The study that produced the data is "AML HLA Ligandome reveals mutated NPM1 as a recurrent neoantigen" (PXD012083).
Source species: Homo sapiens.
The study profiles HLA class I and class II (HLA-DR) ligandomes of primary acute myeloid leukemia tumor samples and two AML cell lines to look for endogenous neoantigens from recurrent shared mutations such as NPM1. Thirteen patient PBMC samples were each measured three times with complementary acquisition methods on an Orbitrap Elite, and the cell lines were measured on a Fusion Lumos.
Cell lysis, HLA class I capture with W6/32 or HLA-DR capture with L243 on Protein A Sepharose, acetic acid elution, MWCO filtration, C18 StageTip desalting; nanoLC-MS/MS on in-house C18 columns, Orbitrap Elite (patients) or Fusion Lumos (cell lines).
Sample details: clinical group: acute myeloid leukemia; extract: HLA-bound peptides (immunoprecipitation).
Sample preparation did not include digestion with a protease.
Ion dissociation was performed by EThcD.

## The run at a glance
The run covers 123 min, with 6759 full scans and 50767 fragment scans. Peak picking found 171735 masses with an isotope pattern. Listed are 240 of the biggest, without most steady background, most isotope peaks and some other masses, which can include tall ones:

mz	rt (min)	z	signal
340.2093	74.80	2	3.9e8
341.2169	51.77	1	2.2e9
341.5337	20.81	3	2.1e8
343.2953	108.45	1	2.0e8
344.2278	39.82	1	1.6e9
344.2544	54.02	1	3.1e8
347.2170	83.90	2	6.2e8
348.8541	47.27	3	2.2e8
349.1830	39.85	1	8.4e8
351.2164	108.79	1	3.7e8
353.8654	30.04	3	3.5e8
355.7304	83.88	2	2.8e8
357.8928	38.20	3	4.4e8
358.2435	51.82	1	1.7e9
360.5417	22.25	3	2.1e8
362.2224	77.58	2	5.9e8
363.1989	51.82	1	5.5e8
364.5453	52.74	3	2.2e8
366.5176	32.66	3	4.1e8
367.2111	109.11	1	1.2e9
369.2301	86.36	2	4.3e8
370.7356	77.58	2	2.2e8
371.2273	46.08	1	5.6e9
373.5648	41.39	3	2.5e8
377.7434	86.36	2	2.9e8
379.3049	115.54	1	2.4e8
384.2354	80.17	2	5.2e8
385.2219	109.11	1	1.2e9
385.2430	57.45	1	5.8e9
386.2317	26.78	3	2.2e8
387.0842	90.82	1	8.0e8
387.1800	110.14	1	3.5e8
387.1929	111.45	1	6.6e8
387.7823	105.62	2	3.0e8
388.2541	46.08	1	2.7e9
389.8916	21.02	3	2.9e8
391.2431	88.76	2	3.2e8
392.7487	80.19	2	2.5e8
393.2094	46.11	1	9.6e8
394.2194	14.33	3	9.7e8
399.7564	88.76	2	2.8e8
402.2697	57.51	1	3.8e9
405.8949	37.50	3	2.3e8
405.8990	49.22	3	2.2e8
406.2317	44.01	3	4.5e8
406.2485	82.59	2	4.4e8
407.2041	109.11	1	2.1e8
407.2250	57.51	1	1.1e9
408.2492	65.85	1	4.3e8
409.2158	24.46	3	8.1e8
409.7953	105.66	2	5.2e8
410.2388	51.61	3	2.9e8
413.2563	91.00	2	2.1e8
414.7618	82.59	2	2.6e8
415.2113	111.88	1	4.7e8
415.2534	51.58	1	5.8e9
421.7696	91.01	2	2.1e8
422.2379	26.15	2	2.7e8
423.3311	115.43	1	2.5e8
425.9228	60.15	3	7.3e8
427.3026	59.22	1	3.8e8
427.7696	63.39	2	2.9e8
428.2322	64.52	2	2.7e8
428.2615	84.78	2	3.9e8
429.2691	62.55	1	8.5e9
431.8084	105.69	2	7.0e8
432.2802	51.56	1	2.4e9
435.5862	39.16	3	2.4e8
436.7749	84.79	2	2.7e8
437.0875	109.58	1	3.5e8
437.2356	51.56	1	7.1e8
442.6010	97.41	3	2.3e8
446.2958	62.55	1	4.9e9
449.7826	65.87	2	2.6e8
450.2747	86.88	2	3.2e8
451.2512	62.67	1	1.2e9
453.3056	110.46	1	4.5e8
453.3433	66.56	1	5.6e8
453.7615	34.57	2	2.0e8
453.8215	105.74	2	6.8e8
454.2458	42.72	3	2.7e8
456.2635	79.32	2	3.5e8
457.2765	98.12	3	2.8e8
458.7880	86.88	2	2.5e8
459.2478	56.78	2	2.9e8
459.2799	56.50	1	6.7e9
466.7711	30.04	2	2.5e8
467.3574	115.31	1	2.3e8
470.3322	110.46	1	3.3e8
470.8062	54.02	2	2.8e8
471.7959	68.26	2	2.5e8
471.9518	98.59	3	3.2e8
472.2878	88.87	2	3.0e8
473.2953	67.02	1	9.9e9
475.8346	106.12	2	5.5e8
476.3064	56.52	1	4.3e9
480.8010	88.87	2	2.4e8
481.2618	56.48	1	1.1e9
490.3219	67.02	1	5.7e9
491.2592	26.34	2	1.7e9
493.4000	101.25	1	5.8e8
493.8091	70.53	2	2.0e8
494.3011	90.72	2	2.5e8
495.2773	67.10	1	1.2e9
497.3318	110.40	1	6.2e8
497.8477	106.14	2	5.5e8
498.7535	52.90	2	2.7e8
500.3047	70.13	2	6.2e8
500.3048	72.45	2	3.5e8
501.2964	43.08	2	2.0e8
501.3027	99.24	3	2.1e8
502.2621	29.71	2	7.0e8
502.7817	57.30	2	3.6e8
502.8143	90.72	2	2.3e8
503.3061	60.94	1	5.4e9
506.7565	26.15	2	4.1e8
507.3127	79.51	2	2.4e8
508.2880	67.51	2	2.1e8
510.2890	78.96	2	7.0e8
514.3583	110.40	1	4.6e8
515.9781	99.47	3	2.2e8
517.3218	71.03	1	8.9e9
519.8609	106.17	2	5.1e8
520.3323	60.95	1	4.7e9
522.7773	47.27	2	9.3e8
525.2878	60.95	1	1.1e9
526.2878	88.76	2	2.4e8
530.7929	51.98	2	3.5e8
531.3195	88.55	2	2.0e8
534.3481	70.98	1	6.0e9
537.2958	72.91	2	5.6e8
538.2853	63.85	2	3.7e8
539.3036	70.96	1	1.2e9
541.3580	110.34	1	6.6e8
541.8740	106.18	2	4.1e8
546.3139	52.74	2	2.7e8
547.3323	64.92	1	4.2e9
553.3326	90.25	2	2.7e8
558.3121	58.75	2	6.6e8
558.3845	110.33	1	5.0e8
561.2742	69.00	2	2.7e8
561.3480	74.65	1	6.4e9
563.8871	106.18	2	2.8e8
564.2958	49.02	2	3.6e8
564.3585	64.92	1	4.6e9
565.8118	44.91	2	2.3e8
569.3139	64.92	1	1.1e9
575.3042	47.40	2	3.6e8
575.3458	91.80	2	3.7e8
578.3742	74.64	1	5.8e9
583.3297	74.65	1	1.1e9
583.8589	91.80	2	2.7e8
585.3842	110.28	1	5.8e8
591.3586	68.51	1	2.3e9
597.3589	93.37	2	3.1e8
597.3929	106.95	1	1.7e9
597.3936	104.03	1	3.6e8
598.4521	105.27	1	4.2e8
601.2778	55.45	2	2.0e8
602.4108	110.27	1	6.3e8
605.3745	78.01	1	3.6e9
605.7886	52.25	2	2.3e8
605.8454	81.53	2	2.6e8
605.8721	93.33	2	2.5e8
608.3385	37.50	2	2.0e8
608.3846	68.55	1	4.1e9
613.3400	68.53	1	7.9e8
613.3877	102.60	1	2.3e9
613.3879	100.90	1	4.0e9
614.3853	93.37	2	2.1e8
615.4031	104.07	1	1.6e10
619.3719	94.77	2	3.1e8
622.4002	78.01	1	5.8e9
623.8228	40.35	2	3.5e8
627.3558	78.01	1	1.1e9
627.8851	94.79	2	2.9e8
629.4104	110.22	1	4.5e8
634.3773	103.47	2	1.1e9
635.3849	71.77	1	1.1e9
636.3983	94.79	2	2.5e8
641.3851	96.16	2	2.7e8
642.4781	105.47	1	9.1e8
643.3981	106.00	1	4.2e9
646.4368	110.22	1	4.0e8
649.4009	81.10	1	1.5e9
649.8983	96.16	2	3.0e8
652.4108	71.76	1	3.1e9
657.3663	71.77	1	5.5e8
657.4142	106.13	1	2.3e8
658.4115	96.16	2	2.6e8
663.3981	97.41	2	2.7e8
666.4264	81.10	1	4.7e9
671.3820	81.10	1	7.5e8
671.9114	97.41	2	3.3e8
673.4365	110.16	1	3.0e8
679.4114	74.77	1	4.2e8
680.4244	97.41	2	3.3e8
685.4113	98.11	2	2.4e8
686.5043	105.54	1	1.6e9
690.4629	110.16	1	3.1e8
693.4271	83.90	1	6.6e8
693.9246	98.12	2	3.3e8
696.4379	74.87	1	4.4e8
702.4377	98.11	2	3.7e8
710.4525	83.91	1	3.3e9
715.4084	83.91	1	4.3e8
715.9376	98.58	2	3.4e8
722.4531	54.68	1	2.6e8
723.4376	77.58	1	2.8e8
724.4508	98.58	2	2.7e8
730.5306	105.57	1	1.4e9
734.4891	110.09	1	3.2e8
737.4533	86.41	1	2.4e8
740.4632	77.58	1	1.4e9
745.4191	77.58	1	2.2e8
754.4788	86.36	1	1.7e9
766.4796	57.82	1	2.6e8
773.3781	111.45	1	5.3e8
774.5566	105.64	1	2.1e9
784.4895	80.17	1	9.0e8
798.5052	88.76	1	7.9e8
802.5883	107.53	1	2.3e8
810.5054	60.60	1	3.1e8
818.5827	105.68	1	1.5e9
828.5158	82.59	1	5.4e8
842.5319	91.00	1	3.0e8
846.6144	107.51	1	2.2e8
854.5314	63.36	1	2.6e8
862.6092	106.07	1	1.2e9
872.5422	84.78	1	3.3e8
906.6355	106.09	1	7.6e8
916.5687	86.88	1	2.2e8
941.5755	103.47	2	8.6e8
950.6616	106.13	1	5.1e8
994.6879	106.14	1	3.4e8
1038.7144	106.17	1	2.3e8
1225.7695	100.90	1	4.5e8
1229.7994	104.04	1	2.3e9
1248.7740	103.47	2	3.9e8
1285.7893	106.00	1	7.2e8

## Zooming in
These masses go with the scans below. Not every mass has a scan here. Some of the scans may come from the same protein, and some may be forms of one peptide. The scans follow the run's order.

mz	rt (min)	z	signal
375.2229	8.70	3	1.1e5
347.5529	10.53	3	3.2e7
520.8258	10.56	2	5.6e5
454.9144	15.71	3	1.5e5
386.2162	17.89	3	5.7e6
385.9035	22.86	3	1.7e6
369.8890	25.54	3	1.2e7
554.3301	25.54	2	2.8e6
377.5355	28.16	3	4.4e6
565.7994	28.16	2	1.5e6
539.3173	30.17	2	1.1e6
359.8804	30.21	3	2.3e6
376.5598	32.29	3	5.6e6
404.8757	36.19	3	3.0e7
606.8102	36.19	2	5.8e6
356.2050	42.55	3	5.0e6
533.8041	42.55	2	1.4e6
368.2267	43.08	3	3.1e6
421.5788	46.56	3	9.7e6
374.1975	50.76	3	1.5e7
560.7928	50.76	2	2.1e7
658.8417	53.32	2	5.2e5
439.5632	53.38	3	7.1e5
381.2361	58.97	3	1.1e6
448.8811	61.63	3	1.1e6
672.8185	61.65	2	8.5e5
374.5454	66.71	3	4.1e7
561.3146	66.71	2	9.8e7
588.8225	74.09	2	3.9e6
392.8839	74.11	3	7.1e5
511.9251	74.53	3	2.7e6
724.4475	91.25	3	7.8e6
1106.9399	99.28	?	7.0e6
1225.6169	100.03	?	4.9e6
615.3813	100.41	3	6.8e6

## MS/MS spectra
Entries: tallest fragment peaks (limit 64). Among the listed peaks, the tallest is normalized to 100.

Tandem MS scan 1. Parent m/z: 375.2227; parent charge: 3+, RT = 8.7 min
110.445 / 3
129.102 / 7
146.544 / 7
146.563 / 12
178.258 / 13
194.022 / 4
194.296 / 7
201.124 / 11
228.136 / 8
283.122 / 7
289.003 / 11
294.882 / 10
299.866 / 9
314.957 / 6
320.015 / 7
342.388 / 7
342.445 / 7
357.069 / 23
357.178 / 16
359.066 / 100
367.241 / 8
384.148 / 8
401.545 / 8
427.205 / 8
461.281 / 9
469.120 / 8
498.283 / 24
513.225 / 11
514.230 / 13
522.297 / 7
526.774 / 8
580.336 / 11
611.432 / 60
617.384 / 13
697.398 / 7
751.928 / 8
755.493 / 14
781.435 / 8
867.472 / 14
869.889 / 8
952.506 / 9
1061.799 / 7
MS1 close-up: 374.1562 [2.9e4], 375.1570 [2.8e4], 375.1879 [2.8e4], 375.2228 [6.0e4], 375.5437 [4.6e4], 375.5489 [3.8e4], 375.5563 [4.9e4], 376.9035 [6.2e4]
Match: no peptide assigned

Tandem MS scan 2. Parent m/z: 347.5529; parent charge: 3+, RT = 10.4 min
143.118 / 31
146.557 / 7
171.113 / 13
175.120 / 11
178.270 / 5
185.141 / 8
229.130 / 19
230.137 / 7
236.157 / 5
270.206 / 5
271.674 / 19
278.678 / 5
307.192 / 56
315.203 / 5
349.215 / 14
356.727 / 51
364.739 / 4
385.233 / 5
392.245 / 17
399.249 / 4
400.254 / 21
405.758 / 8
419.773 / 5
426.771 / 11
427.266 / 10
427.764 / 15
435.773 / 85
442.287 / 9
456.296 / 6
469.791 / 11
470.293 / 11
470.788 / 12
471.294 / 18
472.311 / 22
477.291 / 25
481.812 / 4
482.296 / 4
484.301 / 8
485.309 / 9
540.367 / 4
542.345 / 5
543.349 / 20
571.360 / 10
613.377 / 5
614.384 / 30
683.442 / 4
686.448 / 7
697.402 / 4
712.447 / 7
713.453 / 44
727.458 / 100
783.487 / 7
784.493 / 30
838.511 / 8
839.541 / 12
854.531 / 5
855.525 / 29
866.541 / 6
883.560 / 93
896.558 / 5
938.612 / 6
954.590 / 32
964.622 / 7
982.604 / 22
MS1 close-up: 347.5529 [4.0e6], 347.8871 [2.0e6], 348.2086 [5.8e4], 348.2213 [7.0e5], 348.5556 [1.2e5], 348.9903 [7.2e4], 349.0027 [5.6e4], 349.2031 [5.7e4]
Match: AVAAVAARRR [99%]
Fragment annotation:
* 143.12 = a2
* 171.11 = b2
* 175.12 = y1
* 236.16 = z3^2
* 271.67 = z4^2
* 307.19 = z5^2
* 315.20 = z2
* 356.73 = z6^2
* 364.74 = y6^2
* 392.25 = z7^2
* 400.25 = y7^2
* 427.27 = y8-NH3^2
* 427.76 = z8^2
* 435.77 = y8^2
* 442.29 = c9^2
* 470.29 = y3-NH3
* 472.31 = z3+H
* 477.29 = z9^2
* 485.31 = y9^2
* 542.35 = z4
* 543.35 = z4+H
* 571.36 = c7
* 613.38 = z5
* 614.38 = z5+H
* 712.45 = z6
* 713.45 = z6+H
* 727.46 = c8
* 783.49 = z7
* 784.49 = z7+H
* 854.53 = z8
* 855.53 = z8+H
* 866.54 = b9
* 883.56 = c9

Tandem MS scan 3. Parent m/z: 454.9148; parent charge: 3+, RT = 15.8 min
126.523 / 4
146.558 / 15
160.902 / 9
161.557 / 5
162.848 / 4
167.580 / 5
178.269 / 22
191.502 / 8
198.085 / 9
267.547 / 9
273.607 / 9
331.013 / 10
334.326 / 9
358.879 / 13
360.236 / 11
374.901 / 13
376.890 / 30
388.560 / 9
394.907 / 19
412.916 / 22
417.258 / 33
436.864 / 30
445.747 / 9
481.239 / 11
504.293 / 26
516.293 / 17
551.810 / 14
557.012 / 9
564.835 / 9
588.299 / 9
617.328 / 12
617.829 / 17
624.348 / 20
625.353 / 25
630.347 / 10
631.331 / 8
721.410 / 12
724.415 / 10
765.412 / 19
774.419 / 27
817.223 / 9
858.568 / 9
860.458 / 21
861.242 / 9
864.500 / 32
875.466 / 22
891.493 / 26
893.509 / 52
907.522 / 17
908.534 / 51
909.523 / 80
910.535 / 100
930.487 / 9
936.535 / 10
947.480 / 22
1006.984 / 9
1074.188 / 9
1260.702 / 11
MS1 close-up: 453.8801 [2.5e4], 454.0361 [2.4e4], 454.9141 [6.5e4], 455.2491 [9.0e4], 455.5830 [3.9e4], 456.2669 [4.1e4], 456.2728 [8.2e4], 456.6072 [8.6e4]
Match: SRVGSAAQTRAMK [99%]
Fragment annotation:
* 360.24 = c3
* 417.26 = c4
* 504.29 = c5
* 516.29 = c10^2
* 551.81 = c11^2
* 617.33 = c12^2
* 617.83 = c12^2 isotope
* 630.35 = z12^2
* 774.42 = c8
* 860.46 = z8
* 875.47 = c9
* 947.48 = z9

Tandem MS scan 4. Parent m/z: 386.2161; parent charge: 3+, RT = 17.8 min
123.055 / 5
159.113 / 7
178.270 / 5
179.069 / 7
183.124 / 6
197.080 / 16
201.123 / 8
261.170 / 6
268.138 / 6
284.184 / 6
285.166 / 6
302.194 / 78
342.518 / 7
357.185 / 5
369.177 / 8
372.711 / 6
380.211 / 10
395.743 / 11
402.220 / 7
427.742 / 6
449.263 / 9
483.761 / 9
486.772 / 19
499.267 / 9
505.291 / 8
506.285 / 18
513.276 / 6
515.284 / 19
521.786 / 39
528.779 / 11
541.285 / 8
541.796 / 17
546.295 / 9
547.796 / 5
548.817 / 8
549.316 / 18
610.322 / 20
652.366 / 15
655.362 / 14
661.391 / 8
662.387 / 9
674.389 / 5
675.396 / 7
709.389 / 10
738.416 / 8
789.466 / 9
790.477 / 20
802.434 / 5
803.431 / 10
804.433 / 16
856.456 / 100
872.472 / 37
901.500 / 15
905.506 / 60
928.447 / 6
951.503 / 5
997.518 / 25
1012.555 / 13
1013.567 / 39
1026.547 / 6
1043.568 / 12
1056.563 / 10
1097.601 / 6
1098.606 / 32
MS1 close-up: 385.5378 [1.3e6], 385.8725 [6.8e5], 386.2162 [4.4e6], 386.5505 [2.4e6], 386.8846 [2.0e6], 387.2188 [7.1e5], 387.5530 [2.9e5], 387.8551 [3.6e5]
Match: QRFGRKDHL [99%]
Fragment annotation:
* 268.14 = b2-NH3
* 285.17 = b2
* 302.19 = c2
* 369.18 = z3+H
* 380.21 = prec-H2O^3
* 395.74 = c6^2
* 427.74 = y7-H2O^2
* 449.26 = c3
* 506.29 = c4
* 513.28 = b8^2
* 521.79 = c8^2
* 652.37 = z5
* 662.39 = c5
* 709.39 = z6
* 790.48 = c6
* 856.46 = z7
* 872.47 = y7
* 905.51 = c7
* 1012.56 = z8
* 1013.57 = z8+H

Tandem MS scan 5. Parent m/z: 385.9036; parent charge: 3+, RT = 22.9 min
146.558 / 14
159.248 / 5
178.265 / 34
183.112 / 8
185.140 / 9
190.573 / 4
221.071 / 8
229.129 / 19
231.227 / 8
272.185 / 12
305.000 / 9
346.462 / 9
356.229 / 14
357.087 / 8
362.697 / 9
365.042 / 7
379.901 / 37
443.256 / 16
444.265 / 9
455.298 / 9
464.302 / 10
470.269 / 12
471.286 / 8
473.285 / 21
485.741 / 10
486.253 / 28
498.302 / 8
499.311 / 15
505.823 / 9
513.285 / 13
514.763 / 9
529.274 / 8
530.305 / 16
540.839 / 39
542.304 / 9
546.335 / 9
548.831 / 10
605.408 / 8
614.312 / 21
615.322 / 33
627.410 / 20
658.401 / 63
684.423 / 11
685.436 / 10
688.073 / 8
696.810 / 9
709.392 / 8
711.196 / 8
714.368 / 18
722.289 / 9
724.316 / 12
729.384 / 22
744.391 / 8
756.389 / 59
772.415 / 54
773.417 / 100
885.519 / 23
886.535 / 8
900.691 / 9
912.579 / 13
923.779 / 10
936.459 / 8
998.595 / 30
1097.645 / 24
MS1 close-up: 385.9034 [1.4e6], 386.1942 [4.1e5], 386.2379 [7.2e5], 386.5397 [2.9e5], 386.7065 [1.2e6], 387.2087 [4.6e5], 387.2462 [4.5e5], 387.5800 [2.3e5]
Match: EVARGKNILR [99%]
Fragment annotation:
* 272.19 = z2
* 356.23 = int(KNI)
* 379.90 = prec-H2O^3
* 464.30 = y8^2
* 473.29 = c4
* 498.30 = y4-NH3
* 499.31 = z4
* 505.82 = z9^2
* 513.29 = b5
* 530.31 = c5
* 627.41 = z5
* 658.40 = c6
* 684.42 = z6
* 685.44 = z6+H
* 885.52 = c8
* 912.58 = z8+H
* 998.60 = c9

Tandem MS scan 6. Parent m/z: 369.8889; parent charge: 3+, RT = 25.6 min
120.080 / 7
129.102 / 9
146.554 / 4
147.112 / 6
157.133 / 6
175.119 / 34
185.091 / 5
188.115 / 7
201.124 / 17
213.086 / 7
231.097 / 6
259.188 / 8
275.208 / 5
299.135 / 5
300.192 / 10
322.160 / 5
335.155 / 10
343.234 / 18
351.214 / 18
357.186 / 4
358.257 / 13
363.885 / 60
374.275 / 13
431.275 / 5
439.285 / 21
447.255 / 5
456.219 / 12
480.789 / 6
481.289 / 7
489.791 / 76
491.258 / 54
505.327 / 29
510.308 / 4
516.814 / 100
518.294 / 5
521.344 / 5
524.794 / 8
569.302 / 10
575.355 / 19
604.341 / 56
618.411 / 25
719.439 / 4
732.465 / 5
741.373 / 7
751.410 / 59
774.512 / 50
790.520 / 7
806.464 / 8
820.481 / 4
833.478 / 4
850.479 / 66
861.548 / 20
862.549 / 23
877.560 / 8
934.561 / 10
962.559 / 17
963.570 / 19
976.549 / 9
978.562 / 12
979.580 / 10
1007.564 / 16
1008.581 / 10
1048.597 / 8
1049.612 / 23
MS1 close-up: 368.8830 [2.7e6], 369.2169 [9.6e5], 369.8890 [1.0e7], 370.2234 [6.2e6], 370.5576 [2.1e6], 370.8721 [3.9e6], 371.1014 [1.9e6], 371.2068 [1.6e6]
Match: ETSRLFVKK [99%]
Fragment annotation:
* 120.08 = imm F
* 129.10 = y1-H2O
* 147.11 = y1
* 213.09 = b2-H2O
* 231.10 = b2
* 259.19 = z2
* 275.21 = y2
* 335.16 = c3
* 358.26 = z3
* 363.89 = prec-H2O^3
* 374.28 = y3
* 431.28 = z7^2
* 439.29 = y7^2
* 456.22 = b4-H2O
* 481.29 = y8-NH3^2
* 489.79 = c8^2
* 491.26 = c4
* 505.33 = z4
* 521.34 = y4
* 569.30 = b5-H2O
* 604.34 = c5
* 618.41 = z5
* 751.41 = c6
* 774.51 = z6
* 790.52 = y6
* 850.48 = c7
* 861.55 = z7
* 862.55 = z7+H
* 877.56 = y7
* 978.56 = c8

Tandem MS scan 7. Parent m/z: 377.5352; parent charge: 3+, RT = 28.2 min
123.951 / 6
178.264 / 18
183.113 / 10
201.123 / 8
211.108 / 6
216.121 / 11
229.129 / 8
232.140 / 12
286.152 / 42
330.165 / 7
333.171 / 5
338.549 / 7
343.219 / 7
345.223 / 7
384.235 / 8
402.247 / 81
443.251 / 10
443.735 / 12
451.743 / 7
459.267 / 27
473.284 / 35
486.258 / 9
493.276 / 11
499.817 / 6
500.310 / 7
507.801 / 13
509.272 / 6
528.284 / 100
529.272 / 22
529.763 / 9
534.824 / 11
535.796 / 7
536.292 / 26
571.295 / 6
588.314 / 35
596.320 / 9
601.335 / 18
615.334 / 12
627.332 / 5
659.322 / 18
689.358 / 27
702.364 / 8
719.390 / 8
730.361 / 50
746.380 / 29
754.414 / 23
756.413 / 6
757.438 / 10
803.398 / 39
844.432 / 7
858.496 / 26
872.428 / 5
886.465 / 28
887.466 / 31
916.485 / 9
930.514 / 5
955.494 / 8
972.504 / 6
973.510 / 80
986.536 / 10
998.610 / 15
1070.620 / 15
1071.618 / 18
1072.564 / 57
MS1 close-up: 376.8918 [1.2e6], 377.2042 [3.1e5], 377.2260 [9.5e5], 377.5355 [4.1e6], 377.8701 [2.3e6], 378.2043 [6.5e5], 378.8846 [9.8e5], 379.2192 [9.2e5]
Match: EVRADTGGLGR [99%]
Fragment annotation:
* 201.12 = a2
* 211.11 = b2-H2O
* 216.12 = z2
* 232.14 = y2
* 330.17 = z7^2
* 345.22 = y3
* 384.24 = y4-H2O
* 402.25 = y4
* 443.25 = z5
* 443.74 = z9^2
* 451.74 = y9^2
* 459.27 = y5
* 473.28 = c4
* 493.28 = z10^2
* 571.30 = b5
* 588.31 = c5
* 659.32 = z7
* 689.36 = c6
* 730.36 = z8
* 746.38 = y8
* 803.40 = c8
* 886.47 = z9
* 887.47 = z9+H
* 916.49 = c9
* 972.50 = c10-H
* 973.51 = c10
* 986.54 = z10+H

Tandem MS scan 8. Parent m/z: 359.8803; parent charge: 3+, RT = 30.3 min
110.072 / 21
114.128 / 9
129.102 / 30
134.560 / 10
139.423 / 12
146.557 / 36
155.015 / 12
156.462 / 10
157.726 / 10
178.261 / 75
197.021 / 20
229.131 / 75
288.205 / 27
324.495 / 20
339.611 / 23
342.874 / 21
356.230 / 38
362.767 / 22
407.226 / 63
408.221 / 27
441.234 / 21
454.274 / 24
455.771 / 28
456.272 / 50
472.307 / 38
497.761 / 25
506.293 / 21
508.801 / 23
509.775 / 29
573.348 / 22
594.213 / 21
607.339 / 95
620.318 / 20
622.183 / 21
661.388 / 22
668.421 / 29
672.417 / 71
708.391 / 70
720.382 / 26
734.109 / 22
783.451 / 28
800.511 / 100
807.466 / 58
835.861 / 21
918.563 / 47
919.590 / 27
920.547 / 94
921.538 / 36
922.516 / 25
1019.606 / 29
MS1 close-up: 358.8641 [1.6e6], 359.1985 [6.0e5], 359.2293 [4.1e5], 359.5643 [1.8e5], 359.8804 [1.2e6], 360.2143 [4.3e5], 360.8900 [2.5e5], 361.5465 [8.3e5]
Match: SSSKVTTVLR [99%]
Fragment annotation:
* 288.21 = y2
* 407.23 = c4
* 472.31 = z4
* 506.29 = c5
* 573.35 = z5
* 607.34 = c6
* 672.42 = z6
* 708.39 = c7
* 800.51 = z7
* 807.47 = c8
* 920.55 = c9

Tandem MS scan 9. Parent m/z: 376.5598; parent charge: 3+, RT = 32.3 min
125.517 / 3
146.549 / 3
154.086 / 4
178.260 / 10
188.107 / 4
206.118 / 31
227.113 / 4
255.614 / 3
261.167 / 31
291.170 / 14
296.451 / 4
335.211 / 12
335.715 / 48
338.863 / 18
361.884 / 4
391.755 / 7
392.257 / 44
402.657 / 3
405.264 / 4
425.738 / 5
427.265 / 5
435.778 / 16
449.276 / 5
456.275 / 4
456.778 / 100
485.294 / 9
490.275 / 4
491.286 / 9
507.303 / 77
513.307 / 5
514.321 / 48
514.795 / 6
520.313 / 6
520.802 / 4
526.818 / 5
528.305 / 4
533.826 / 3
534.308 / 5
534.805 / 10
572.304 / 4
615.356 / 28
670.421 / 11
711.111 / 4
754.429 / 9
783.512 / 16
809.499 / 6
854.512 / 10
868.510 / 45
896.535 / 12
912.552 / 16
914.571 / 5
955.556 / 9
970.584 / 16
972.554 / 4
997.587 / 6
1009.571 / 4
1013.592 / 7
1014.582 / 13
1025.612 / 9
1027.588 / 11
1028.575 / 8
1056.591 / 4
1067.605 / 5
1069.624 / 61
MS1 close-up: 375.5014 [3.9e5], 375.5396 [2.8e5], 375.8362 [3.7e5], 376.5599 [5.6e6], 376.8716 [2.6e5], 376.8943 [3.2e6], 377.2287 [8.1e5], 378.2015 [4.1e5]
Match: SRRPRLETI [99%]
Fragment annotation:
* 227.11 = b2-NH3
* 261.17 = c2
* 335.72 = c5^2
* 392.26 = c6^2
* 456.78 = c7^2
* 490.28 = b8-NH3^2
* 507.30 = c8^2
* 514.32 = c4
* 615.36 = z5
* 670.42 = c5
* 783.51 = c6
* 868.51 = z7
* 912.55 = c7
* 1013.59 = c8

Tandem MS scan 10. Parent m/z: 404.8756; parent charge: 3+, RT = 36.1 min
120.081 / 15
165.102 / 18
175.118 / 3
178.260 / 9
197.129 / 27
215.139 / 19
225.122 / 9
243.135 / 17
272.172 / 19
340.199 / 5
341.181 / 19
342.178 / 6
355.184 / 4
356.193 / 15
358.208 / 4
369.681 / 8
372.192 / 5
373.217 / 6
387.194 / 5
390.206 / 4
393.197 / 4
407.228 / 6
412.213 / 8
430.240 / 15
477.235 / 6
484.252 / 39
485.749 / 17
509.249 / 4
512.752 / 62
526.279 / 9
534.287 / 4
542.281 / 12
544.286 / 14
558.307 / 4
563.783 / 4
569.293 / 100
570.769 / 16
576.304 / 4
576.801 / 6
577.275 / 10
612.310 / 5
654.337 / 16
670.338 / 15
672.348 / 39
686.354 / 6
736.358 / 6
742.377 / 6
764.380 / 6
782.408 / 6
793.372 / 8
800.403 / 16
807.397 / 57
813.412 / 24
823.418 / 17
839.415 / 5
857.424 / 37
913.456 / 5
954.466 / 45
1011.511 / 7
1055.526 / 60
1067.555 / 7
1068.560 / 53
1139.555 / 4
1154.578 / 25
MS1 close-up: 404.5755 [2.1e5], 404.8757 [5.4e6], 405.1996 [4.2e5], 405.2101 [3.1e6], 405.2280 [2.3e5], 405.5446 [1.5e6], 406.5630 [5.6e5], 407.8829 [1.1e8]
Match: ELFHQQGTPR [99%]
Fragment annotation:
* 120.08 = imm F
* 175.12 = y1
* 215.14 = a2
* 225.12 = b2-H2O
* 243.14 = b2
* 272.17 = y2
* 356.19 = y3-NH3
* 358.21 = z3+H
* 372.19 = b3-H2O
* 373.22 = y3
* 390.21 = b3
* 407.23 = c3
* 412.21 = y7^2
* 430.24 = y4
* 477.24 = y8-NH3^2
* 485.75 = y8^2
* 509.25 = b4-H2O
* 526.28 = int(LFHQ)
* 534.29 = z9^2
* 542.28 = z5
* 544.29 = c4
* 558.31 = y5
* 670.34 = z6
* 672.35 = c5
* 686.35 = y6
* 800.40 = c6
* 807.40 = z7
* 823.42 = y7
* 857.42 = c7
* 954.47 = z8
* 1055.53 = c9
* 1067.56 = z9
* 1068.56 = z9+H

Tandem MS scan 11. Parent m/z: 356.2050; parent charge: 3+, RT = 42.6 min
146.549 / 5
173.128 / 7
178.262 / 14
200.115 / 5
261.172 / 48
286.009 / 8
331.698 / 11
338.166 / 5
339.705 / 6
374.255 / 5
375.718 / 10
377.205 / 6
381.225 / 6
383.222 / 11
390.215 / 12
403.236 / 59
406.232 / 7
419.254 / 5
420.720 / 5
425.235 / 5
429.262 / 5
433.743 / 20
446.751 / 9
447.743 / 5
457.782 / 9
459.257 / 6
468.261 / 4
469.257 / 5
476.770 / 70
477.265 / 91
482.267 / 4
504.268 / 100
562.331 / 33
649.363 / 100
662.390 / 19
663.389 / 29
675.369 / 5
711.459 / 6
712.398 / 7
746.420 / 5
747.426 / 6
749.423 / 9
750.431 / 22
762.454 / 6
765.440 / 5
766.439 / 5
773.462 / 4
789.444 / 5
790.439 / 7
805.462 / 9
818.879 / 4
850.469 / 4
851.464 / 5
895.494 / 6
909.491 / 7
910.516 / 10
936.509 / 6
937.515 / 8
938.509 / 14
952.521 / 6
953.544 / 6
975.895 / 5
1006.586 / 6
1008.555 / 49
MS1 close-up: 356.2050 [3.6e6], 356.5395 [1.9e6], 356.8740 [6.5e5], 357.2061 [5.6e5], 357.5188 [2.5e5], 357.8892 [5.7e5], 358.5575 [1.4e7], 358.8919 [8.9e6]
Match: LSTSRSRFI [99%]
Fragment annotation:
* 173.13 = a2
* 331.70 = z5^2
* 339.71 = y5^2
* 383.22 = y6^2
* 403.24 = c7^2
* 406.23 = c4
* 419.25 = z3
* 425.24 = y7-NH3^2
* 433.74 = y7^2
* 459.26 = b8-H2O^2
* 468.26 = b8^2
* 469.26 = z8^2
* 476.77 = c8^2
* 477.27 = y8^2
* 562.33 = c5
* 649.36 = c6
* 662.39 = z5
* 747.43 = y6-H2O
* 749.42 = z6
* 750.43 = z6+H
* 765.44 = y6
* 805.46 = c7
* 850.47 = z7
* 851.46 = z7 isotope
* 937.52 = z8
* 938.51 = z8+H
* 952.52 = c8

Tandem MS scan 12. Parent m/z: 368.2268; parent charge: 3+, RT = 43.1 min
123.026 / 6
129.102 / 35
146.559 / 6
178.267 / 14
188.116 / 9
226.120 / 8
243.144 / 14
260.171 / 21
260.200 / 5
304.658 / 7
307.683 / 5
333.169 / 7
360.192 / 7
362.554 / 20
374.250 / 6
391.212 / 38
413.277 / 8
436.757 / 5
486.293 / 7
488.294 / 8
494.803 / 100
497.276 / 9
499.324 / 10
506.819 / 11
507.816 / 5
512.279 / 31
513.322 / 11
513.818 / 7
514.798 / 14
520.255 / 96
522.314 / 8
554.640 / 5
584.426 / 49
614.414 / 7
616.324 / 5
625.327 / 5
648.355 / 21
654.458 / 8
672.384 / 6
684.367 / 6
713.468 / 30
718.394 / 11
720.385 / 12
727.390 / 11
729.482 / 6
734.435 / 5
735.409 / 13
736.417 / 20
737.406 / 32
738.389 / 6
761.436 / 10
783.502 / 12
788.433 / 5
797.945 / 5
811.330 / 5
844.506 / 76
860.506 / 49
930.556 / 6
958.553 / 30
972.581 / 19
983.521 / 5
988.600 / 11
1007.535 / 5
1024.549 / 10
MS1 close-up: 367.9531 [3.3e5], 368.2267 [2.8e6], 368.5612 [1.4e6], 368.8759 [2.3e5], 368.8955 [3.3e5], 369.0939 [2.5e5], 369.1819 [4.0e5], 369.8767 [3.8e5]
Match: KNMEKLVKL [99%]
Fragment annotation:
* 226.12 = b2-NH3
* 243.14 = b2
* 260.17 = c2
* 260.20 = y2
* 362.55 = prec-NH3^3
* 391.21 = c3
* 486.29 = b8^2
* 494.80 = c8^2
* 520.26 = c4
* 584.43 = z5
* 648.36 = c5
* 713.47 = z6
* 727.39 = b6-NH3
* 729.48 = y6
* 761.44 = c6
* 844.51 = z7
* 860.51 = c7
* 958.55 = z8
* 988.60 = c8

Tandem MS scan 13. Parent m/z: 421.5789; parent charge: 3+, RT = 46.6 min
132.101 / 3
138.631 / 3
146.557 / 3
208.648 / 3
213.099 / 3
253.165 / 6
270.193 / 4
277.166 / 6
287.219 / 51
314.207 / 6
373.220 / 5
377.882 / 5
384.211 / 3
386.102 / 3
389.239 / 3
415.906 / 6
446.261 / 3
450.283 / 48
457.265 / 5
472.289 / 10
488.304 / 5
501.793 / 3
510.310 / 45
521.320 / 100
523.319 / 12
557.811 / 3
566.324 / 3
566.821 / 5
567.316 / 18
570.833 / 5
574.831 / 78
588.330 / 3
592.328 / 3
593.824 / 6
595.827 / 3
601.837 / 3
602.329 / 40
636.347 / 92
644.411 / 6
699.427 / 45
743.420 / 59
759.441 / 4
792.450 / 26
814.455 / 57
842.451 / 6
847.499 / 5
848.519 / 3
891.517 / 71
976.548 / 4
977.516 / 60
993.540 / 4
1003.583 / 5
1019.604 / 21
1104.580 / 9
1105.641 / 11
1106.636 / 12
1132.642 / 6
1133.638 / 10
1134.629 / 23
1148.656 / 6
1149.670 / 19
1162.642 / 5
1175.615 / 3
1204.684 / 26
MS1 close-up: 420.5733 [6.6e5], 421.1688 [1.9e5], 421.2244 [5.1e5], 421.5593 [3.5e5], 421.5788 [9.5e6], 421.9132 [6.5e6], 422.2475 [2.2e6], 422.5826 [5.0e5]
Match: LRYADRVKEL [99%]
Fragment annotation:
* 132.10 = y1
* 253.17 = b2-NH3
* 270.19 = b2
* 287.22 = c2
* 373.22 = z3
* 389.24 = y3
* 415.91 = prec-NH3^3
* 446.26 = c7^2
* 450.28 = c3
* 472.29 = z4
* 488.30 = y4
* 501.79 = b8^2
* 510.31 = c8^2
* 521.32 = c4
* 557.81 = b9-NH3^2
* 566.32 = b9^2
* 567.32 = z9^2
* 574.83 = c9^2
* 636.35 = c5
* 644.41 = y5
* 743.42 = z6
* 759.44 = y6
* 792.45 = c6
* 814.46 = z7
* 891.52 = c7
* 977.52 = z8
* 993.54 = y8
* 1019.60 = c8
* 1134.63 = z9+H
* 1148.66 = c9

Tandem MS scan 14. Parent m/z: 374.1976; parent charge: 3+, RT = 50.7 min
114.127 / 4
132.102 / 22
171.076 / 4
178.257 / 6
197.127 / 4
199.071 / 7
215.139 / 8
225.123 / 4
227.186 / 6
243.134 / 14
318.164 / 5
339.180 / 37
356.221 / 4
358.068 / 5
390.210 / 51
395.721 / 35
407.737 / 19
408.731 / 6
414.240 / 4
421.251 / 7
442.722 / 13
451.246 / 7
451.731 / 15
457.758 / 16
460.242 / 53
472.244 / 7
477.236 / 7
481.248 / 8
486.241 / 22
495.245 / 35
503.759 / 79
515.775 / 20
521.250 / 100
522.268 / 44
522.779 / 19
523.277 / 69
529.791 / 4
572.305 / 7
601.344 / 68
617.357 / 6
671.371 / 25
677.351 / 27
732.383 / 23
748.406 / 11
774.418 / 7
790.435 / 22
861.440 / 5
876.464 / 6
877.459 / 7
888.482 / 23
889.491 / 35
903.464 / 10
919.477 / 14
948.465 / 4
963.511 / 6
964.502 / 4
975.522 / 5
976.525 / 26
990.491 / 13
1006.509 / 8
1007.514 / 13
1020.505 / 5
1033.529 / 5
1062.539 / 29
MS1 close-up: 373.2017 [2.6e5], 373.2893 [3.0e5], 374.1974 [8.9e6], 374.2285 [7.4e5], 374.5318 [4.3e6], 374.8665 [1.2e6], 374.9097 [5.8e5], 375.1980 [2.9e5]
Match: ESRMRIESL [99%]
Fragment annotation:
* 132.10 = y1
* 199.07 = b2-H2O
* 215.14 = int(IE-CO)
* 225.12 = int(IE-H2O)
* 243.13 = int(IE)
* 339.18 = c5^2
* 390.21 = c3
* 395.72 = c6^2
* 442.72 = b7-H2O^2
* 451.73 = b7^2
* 460.24 = c7^2
* 486.24 = b8-H2O^2
* 495.25 = b8^2
* 503.76 = c8^2
* 521.25 = c4
* 601.34 = z5
* 617.36 = y5
* 677.35 = c5
* 732.38 = z6
* 748.41 = y6
* 790.44 = c6
* 888.48 = z7
* 889.49 = z7+H
* 919.48 = c7
* 975.52 = z8
* 976.53 = z8+H
* 1006.51 = c8

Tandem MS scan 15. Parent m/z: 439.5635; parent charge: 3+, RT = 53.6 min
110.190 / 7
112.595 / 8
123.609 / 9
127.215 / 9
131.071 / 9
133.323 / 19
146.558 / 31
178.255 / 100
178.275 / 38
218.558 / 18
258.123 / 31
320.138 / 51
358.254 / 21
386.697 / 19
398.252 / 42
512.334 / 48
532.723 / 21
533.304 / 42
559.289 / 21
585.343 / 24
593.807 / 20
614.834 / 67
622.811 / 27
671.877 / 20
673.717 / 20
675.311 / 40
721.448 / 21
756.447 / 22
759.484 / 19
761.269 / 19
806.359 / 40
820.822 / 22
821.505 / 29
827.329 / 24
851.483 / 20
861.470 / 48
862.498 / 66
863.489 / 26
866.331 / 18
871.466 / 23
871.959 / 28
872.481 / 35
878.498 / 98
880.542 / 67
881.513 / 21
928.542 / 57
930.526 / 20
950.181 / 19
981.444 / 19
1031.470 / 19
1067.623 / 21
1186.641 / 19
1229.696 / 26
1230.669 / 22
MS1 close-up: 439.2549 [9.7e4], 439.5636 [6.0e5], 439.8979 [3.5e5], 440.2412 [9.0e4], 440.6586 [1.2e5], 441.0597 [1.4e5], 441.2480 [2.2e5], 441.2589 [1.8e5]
Match: RLAGPFPATHYS [99%]
Fragment annotation:
* 358.25 = c3
* 398.25 = b4
* 512.33 = c5
* 533.30 = c10^2
* 614.83 = c11^2
* 675.31 = y6
* 756.45 = c7
* 806.36 = z7
* 928.54 = c9
* 1031.47 = z10

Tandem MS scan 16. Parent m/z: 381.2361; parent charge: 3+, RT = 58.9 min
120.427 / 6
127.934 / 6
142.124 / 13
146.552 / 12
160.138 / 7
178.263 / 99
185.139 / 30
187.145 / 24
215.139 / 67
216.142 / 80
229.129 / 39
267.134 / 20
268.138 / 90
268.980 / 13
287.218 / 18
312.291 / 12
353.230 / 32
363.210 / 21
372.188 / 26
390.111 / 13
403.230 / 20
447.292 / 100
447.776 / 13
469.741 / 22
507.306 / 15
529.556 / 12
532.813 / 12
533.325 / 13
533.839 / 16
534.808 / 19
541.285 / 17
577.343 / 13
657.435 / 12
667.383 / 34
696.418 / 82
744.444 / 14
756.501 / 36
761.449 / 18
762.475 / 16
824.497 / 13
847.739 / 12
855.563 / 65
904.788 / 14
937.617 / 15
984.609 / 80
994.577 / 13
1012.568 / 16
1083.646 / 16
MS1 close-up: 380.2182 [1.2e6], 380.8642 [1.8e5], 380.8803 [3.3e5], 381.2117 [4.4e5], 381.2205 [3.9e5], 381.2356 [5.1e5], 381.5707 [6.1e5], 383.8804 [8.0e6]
Match: STLKIPVVER [99%]
Fragment annotation:
* 403.23 = y3
* 447.29 = c4
* 657.44 = c6
* 696.42 = z6
* 756.50 = c7
* 824.50 = z7
* 855.56 = c8
* 984.61 = c9

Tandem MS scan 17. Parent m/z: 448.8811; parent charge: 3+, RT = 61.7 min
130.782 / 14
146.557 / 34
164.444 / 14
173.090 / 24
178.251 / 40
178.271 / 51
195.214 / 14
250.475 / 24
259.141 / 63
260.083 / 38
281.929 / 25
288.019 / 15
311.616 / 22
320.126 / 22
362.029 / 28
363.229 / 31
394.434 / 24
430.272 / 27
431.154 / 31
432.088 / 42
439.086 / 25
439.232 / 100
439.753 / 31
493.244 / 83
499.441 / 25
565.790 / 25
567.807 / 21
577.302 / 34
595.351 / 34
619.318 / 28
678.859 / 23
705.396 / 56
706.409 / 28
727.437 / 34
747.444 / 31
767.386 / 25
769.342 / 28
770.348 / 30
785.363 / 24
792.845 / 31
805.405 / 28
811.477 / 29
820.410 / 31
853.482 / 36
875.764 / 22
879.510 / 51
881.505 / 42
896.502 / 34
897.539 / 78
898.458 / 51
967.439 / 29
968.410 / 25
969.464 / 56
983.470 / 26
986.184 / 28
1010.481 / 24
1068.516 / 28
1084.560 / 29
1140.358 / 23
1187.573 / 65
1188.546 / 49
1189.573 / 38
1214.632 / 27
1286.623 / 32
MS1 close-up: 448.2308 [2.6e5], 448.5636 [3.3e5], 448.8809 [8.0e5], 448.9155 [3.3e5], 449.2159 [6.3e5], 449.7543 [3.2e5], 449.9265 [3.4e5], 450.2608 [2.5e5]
Match: EMVSLKDYCTR [99%]
Fragment annotation:
* 259.14 = y2-NH3
* 320.13 = y5-H2O^2
* 493.24 = y8^2
* 577.30 = c5
* 705.40 = c6
* 769.34 = z6
* 770.35 = z6+H
* 785.36 = y6
* 820.41 = c7
* 898.46 = y7
* 969.46 = z8
* 983.47 = c8
* 1068.52 = z9
* 1084.56 = y9

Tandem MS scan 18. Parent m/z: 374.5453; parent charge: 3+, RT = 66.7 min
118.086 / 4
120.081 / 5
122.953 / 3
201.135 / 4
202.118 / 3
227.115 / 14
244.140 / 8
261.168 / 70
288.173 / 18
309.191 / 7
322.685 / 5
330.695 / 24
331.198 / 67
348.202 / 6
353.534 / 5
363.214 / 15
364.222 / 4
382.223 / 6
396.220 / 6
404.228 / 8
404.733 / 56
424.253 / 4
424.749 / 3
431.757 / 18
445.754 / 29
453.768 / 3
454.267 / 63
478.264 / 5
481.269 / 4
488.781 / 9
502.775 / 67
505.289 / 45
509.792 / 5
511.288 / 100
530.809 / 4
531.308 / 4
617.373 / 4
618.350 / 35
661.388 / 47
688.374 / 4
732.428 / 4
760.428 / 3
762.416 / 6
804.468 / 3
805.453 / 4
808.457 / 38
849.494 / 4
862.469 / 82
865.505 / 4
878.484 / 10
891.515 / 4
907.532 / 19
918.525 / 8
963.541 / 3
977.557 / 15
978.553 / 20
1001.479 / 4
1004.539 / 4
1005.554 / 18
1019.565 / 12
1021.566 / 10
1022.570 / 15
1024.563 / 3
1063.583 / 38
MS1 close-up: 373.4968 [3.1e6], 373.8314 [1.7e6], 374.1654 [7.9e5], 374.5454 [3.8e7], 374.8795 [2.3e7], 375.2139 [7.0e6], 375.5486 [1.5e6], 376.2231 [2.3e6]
Match: SRFPRFVNV [99%]
Fragment annotation:
* 118.09 = y1
* 120.08 = imm F
* 227.12 = b2-NH3
* 244.14 = b2
* 261.17 = c2
* 322.69 = b5^2
* 331.20 = y3
* 363.21 = a3
* 396.22 = b6^2
* 404.73 = c6^2
* 445.75 = b7^2
* 454.27 = c7^2
* 478.26 = y4
* 502.78 = b8^2
* 505.29 = c4
* 509.79 = z8^2
* 511.29 = c8^2
* 618.35 = z5
* 661.39 = c5
* 808.46 = c6
* 862.47 = z7
* 878.48 = y7
* 907.53 = c7
* 1004.54 = b8
* 1021.57 = c8

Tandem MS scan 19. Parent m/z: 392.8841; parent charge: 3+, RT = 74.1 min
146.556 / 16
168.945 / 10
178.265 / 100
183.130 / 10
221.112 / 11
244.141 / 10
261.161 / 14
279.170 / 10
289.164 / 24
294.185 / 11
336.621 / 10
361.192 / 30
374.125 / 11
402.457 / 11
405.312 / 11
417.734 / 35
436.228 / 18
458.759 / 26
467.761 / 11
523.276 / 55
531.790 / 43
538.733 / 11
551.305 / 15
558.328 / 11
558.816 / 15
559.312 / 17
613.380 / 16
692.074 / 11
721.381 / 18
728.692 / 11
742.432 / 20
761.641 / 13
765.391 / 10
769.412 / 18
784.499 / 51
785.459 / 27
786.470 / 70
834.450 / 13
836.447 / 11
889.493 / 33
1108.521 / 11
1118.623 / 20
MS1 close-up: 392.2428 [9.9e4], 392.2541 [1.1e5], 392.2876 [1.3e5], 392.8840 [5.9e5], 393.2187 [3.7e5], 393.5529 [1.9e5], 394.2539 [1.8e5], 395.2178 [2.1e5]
Match: DRFERLVEL [99%]
Fragment annotation:
* 244.14 = a2
* 289.16 = c2
* 361.19 = c5^2
* 417.73 = c6^2
* 436.23 = c3
* 458.76 = b7^2
* 523.28 = b8^2
* 531.79 = c8^2
* 613.38 = z5
* 721.38 = c5
* 742.43 = z6
* 834.45 = c6
* 889.49 = z7

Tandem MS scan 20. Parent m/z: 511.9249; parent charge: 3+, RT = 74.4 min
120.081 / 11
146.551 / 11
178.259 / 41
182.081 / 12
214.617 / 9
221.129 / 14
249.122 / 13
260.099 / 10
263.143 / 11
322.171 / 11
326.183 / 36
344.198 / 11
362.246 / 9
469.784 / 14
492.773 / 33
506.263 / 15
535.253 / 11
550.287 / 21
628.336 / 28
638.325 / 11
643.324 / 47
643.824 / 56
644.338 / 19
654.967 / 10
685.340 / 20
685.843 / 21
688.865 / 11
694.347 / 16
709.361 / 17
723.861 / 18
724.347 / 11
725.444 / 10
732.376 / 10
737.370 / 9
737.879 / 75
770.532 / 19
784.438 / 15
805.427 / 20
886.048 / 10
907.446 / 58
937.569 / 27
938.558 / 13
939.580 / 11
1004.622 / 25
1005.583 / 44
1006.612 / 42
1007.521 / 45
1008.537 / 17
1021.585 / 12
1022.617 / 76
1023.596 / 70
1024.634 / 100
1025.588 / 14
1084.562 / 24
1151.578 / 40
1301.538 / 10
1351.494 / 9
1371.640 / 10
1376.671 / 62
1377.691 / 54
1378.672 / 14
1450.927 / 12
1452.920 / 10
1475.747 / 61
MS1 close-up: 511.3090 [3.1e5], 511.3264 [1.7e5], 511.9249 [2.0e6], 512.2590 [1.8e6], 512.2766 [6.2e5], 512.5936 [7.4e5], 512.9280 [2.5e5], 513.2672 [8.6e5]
Match: FTWDPSRFPQPR [99%]
Fragment annotation:
* 120.08 = imm F
* 221.13 = a2
* 249.12 = b2
* 492.77 = y8^2
* 550.29 = y9^2
* 628.34 = z5
* 643.32 = y10^2
* 643.82 = y10^2 isotope
* 685.34 = y11-NH3^2
* 685.84 = z11^2
* 784.44 = z6
* 907.45 = c7
* 1084.56 = z9+H
* 1151.58 = c9
* 1376.67 = c11

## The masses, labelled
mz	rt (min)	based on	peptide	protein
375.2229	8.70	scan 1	unknown	-
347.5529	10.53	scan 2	AVAAVAARRR	GANAB
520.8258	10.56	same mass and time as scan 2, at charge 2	AVAAVAARRR	GANAB
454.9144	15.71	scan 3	SRVGSAAQTRAMK	ATP5F1A
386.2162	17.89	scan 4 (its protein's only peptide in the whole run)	QRFGRKDHL	PLAGL1 (or a close relative) (rests on one peptide)
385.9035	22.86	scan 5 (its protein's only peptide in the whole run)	EVARGKNILR	UQCRC1 (rests on one peptide)
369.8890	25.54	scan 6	ETSRLFVKK	YEATS2
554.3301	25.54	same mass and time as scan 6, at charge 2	ETSRLFVKK	YEATS2
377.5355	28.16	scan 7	EVRADTGGLGR	RBL2
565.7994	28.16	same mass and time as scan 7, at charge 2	EVRADTGGLGR	RBL2
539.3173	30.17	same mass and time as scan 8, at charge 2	SSSKVTTVLR	SAP130
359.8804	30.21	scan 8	SSSKVTTVLR	SAP130
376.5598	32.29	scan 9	SRRPRLETI	KDM5A (or a close relative)
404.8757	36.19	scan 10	ELFHQQGTPR	LMNB1
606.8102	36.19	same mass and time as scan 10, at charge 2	ELFHQQGTPR	LMNB1
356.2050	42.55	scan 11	LSTSRSRFI	CCR2
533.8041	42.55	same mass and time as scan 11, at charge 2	LSTSRSRFI	CCR2
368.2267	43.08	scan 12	KNMEKLVKL	FANCI
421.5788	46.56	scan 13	LRYADRVKEL	KIF2C (or a close relative)
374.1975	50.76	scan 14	ESRMRIESL	LMNB1
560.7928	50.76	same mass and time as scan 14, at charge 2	ESRMRIESL	LMNB1
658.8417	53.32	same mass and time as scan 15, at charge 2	RLAGPFPATHYS	PKN1
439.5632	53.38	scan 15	RLAGPFPATHYS	PKN1
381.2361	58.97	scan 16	STLKIPVVER	KDM5A
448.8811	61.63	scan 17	EMVSLKDYCTR	HSP90AA1
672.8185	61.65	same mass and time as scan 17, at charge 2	EMVSLKDYCTR	HSP90AA1
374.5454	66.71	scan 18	SRFPRFVNV	AZU1
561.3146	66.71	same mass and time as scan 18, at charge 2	SRFPRFVNV	AZU1
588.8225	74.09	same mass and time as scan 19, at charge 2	DRFERLVEL	NF1
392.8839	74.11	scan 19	DRFERLVEL	NF1
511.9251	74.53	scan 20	FTWDPSRFPQPR	GANAB
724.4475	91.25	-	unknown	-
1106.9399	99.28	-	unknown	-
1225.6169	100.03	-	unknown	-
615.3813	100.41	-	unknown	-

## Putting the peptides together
- Scans 2 and 20: 2 peptides of Neutral alpha-glucosidase AB (GANAB, Q14697). These scans cover residues 3-12 and 439-450 of its 944 residues.
- Scans 9 and 16: 2 peptides of Lysine-specific demethylase 5A (KDM5A, P29375). These scans cover residues 103-112 and 1218-1226 of its 1690 residues. 1 of the peptides could also come from a close relative.
- Scans 10 and 14: 2 peptides of Lamin-B1 (LMNB1, P20700). These scans cover residues 295-303 and 568-577 of its 586 residues.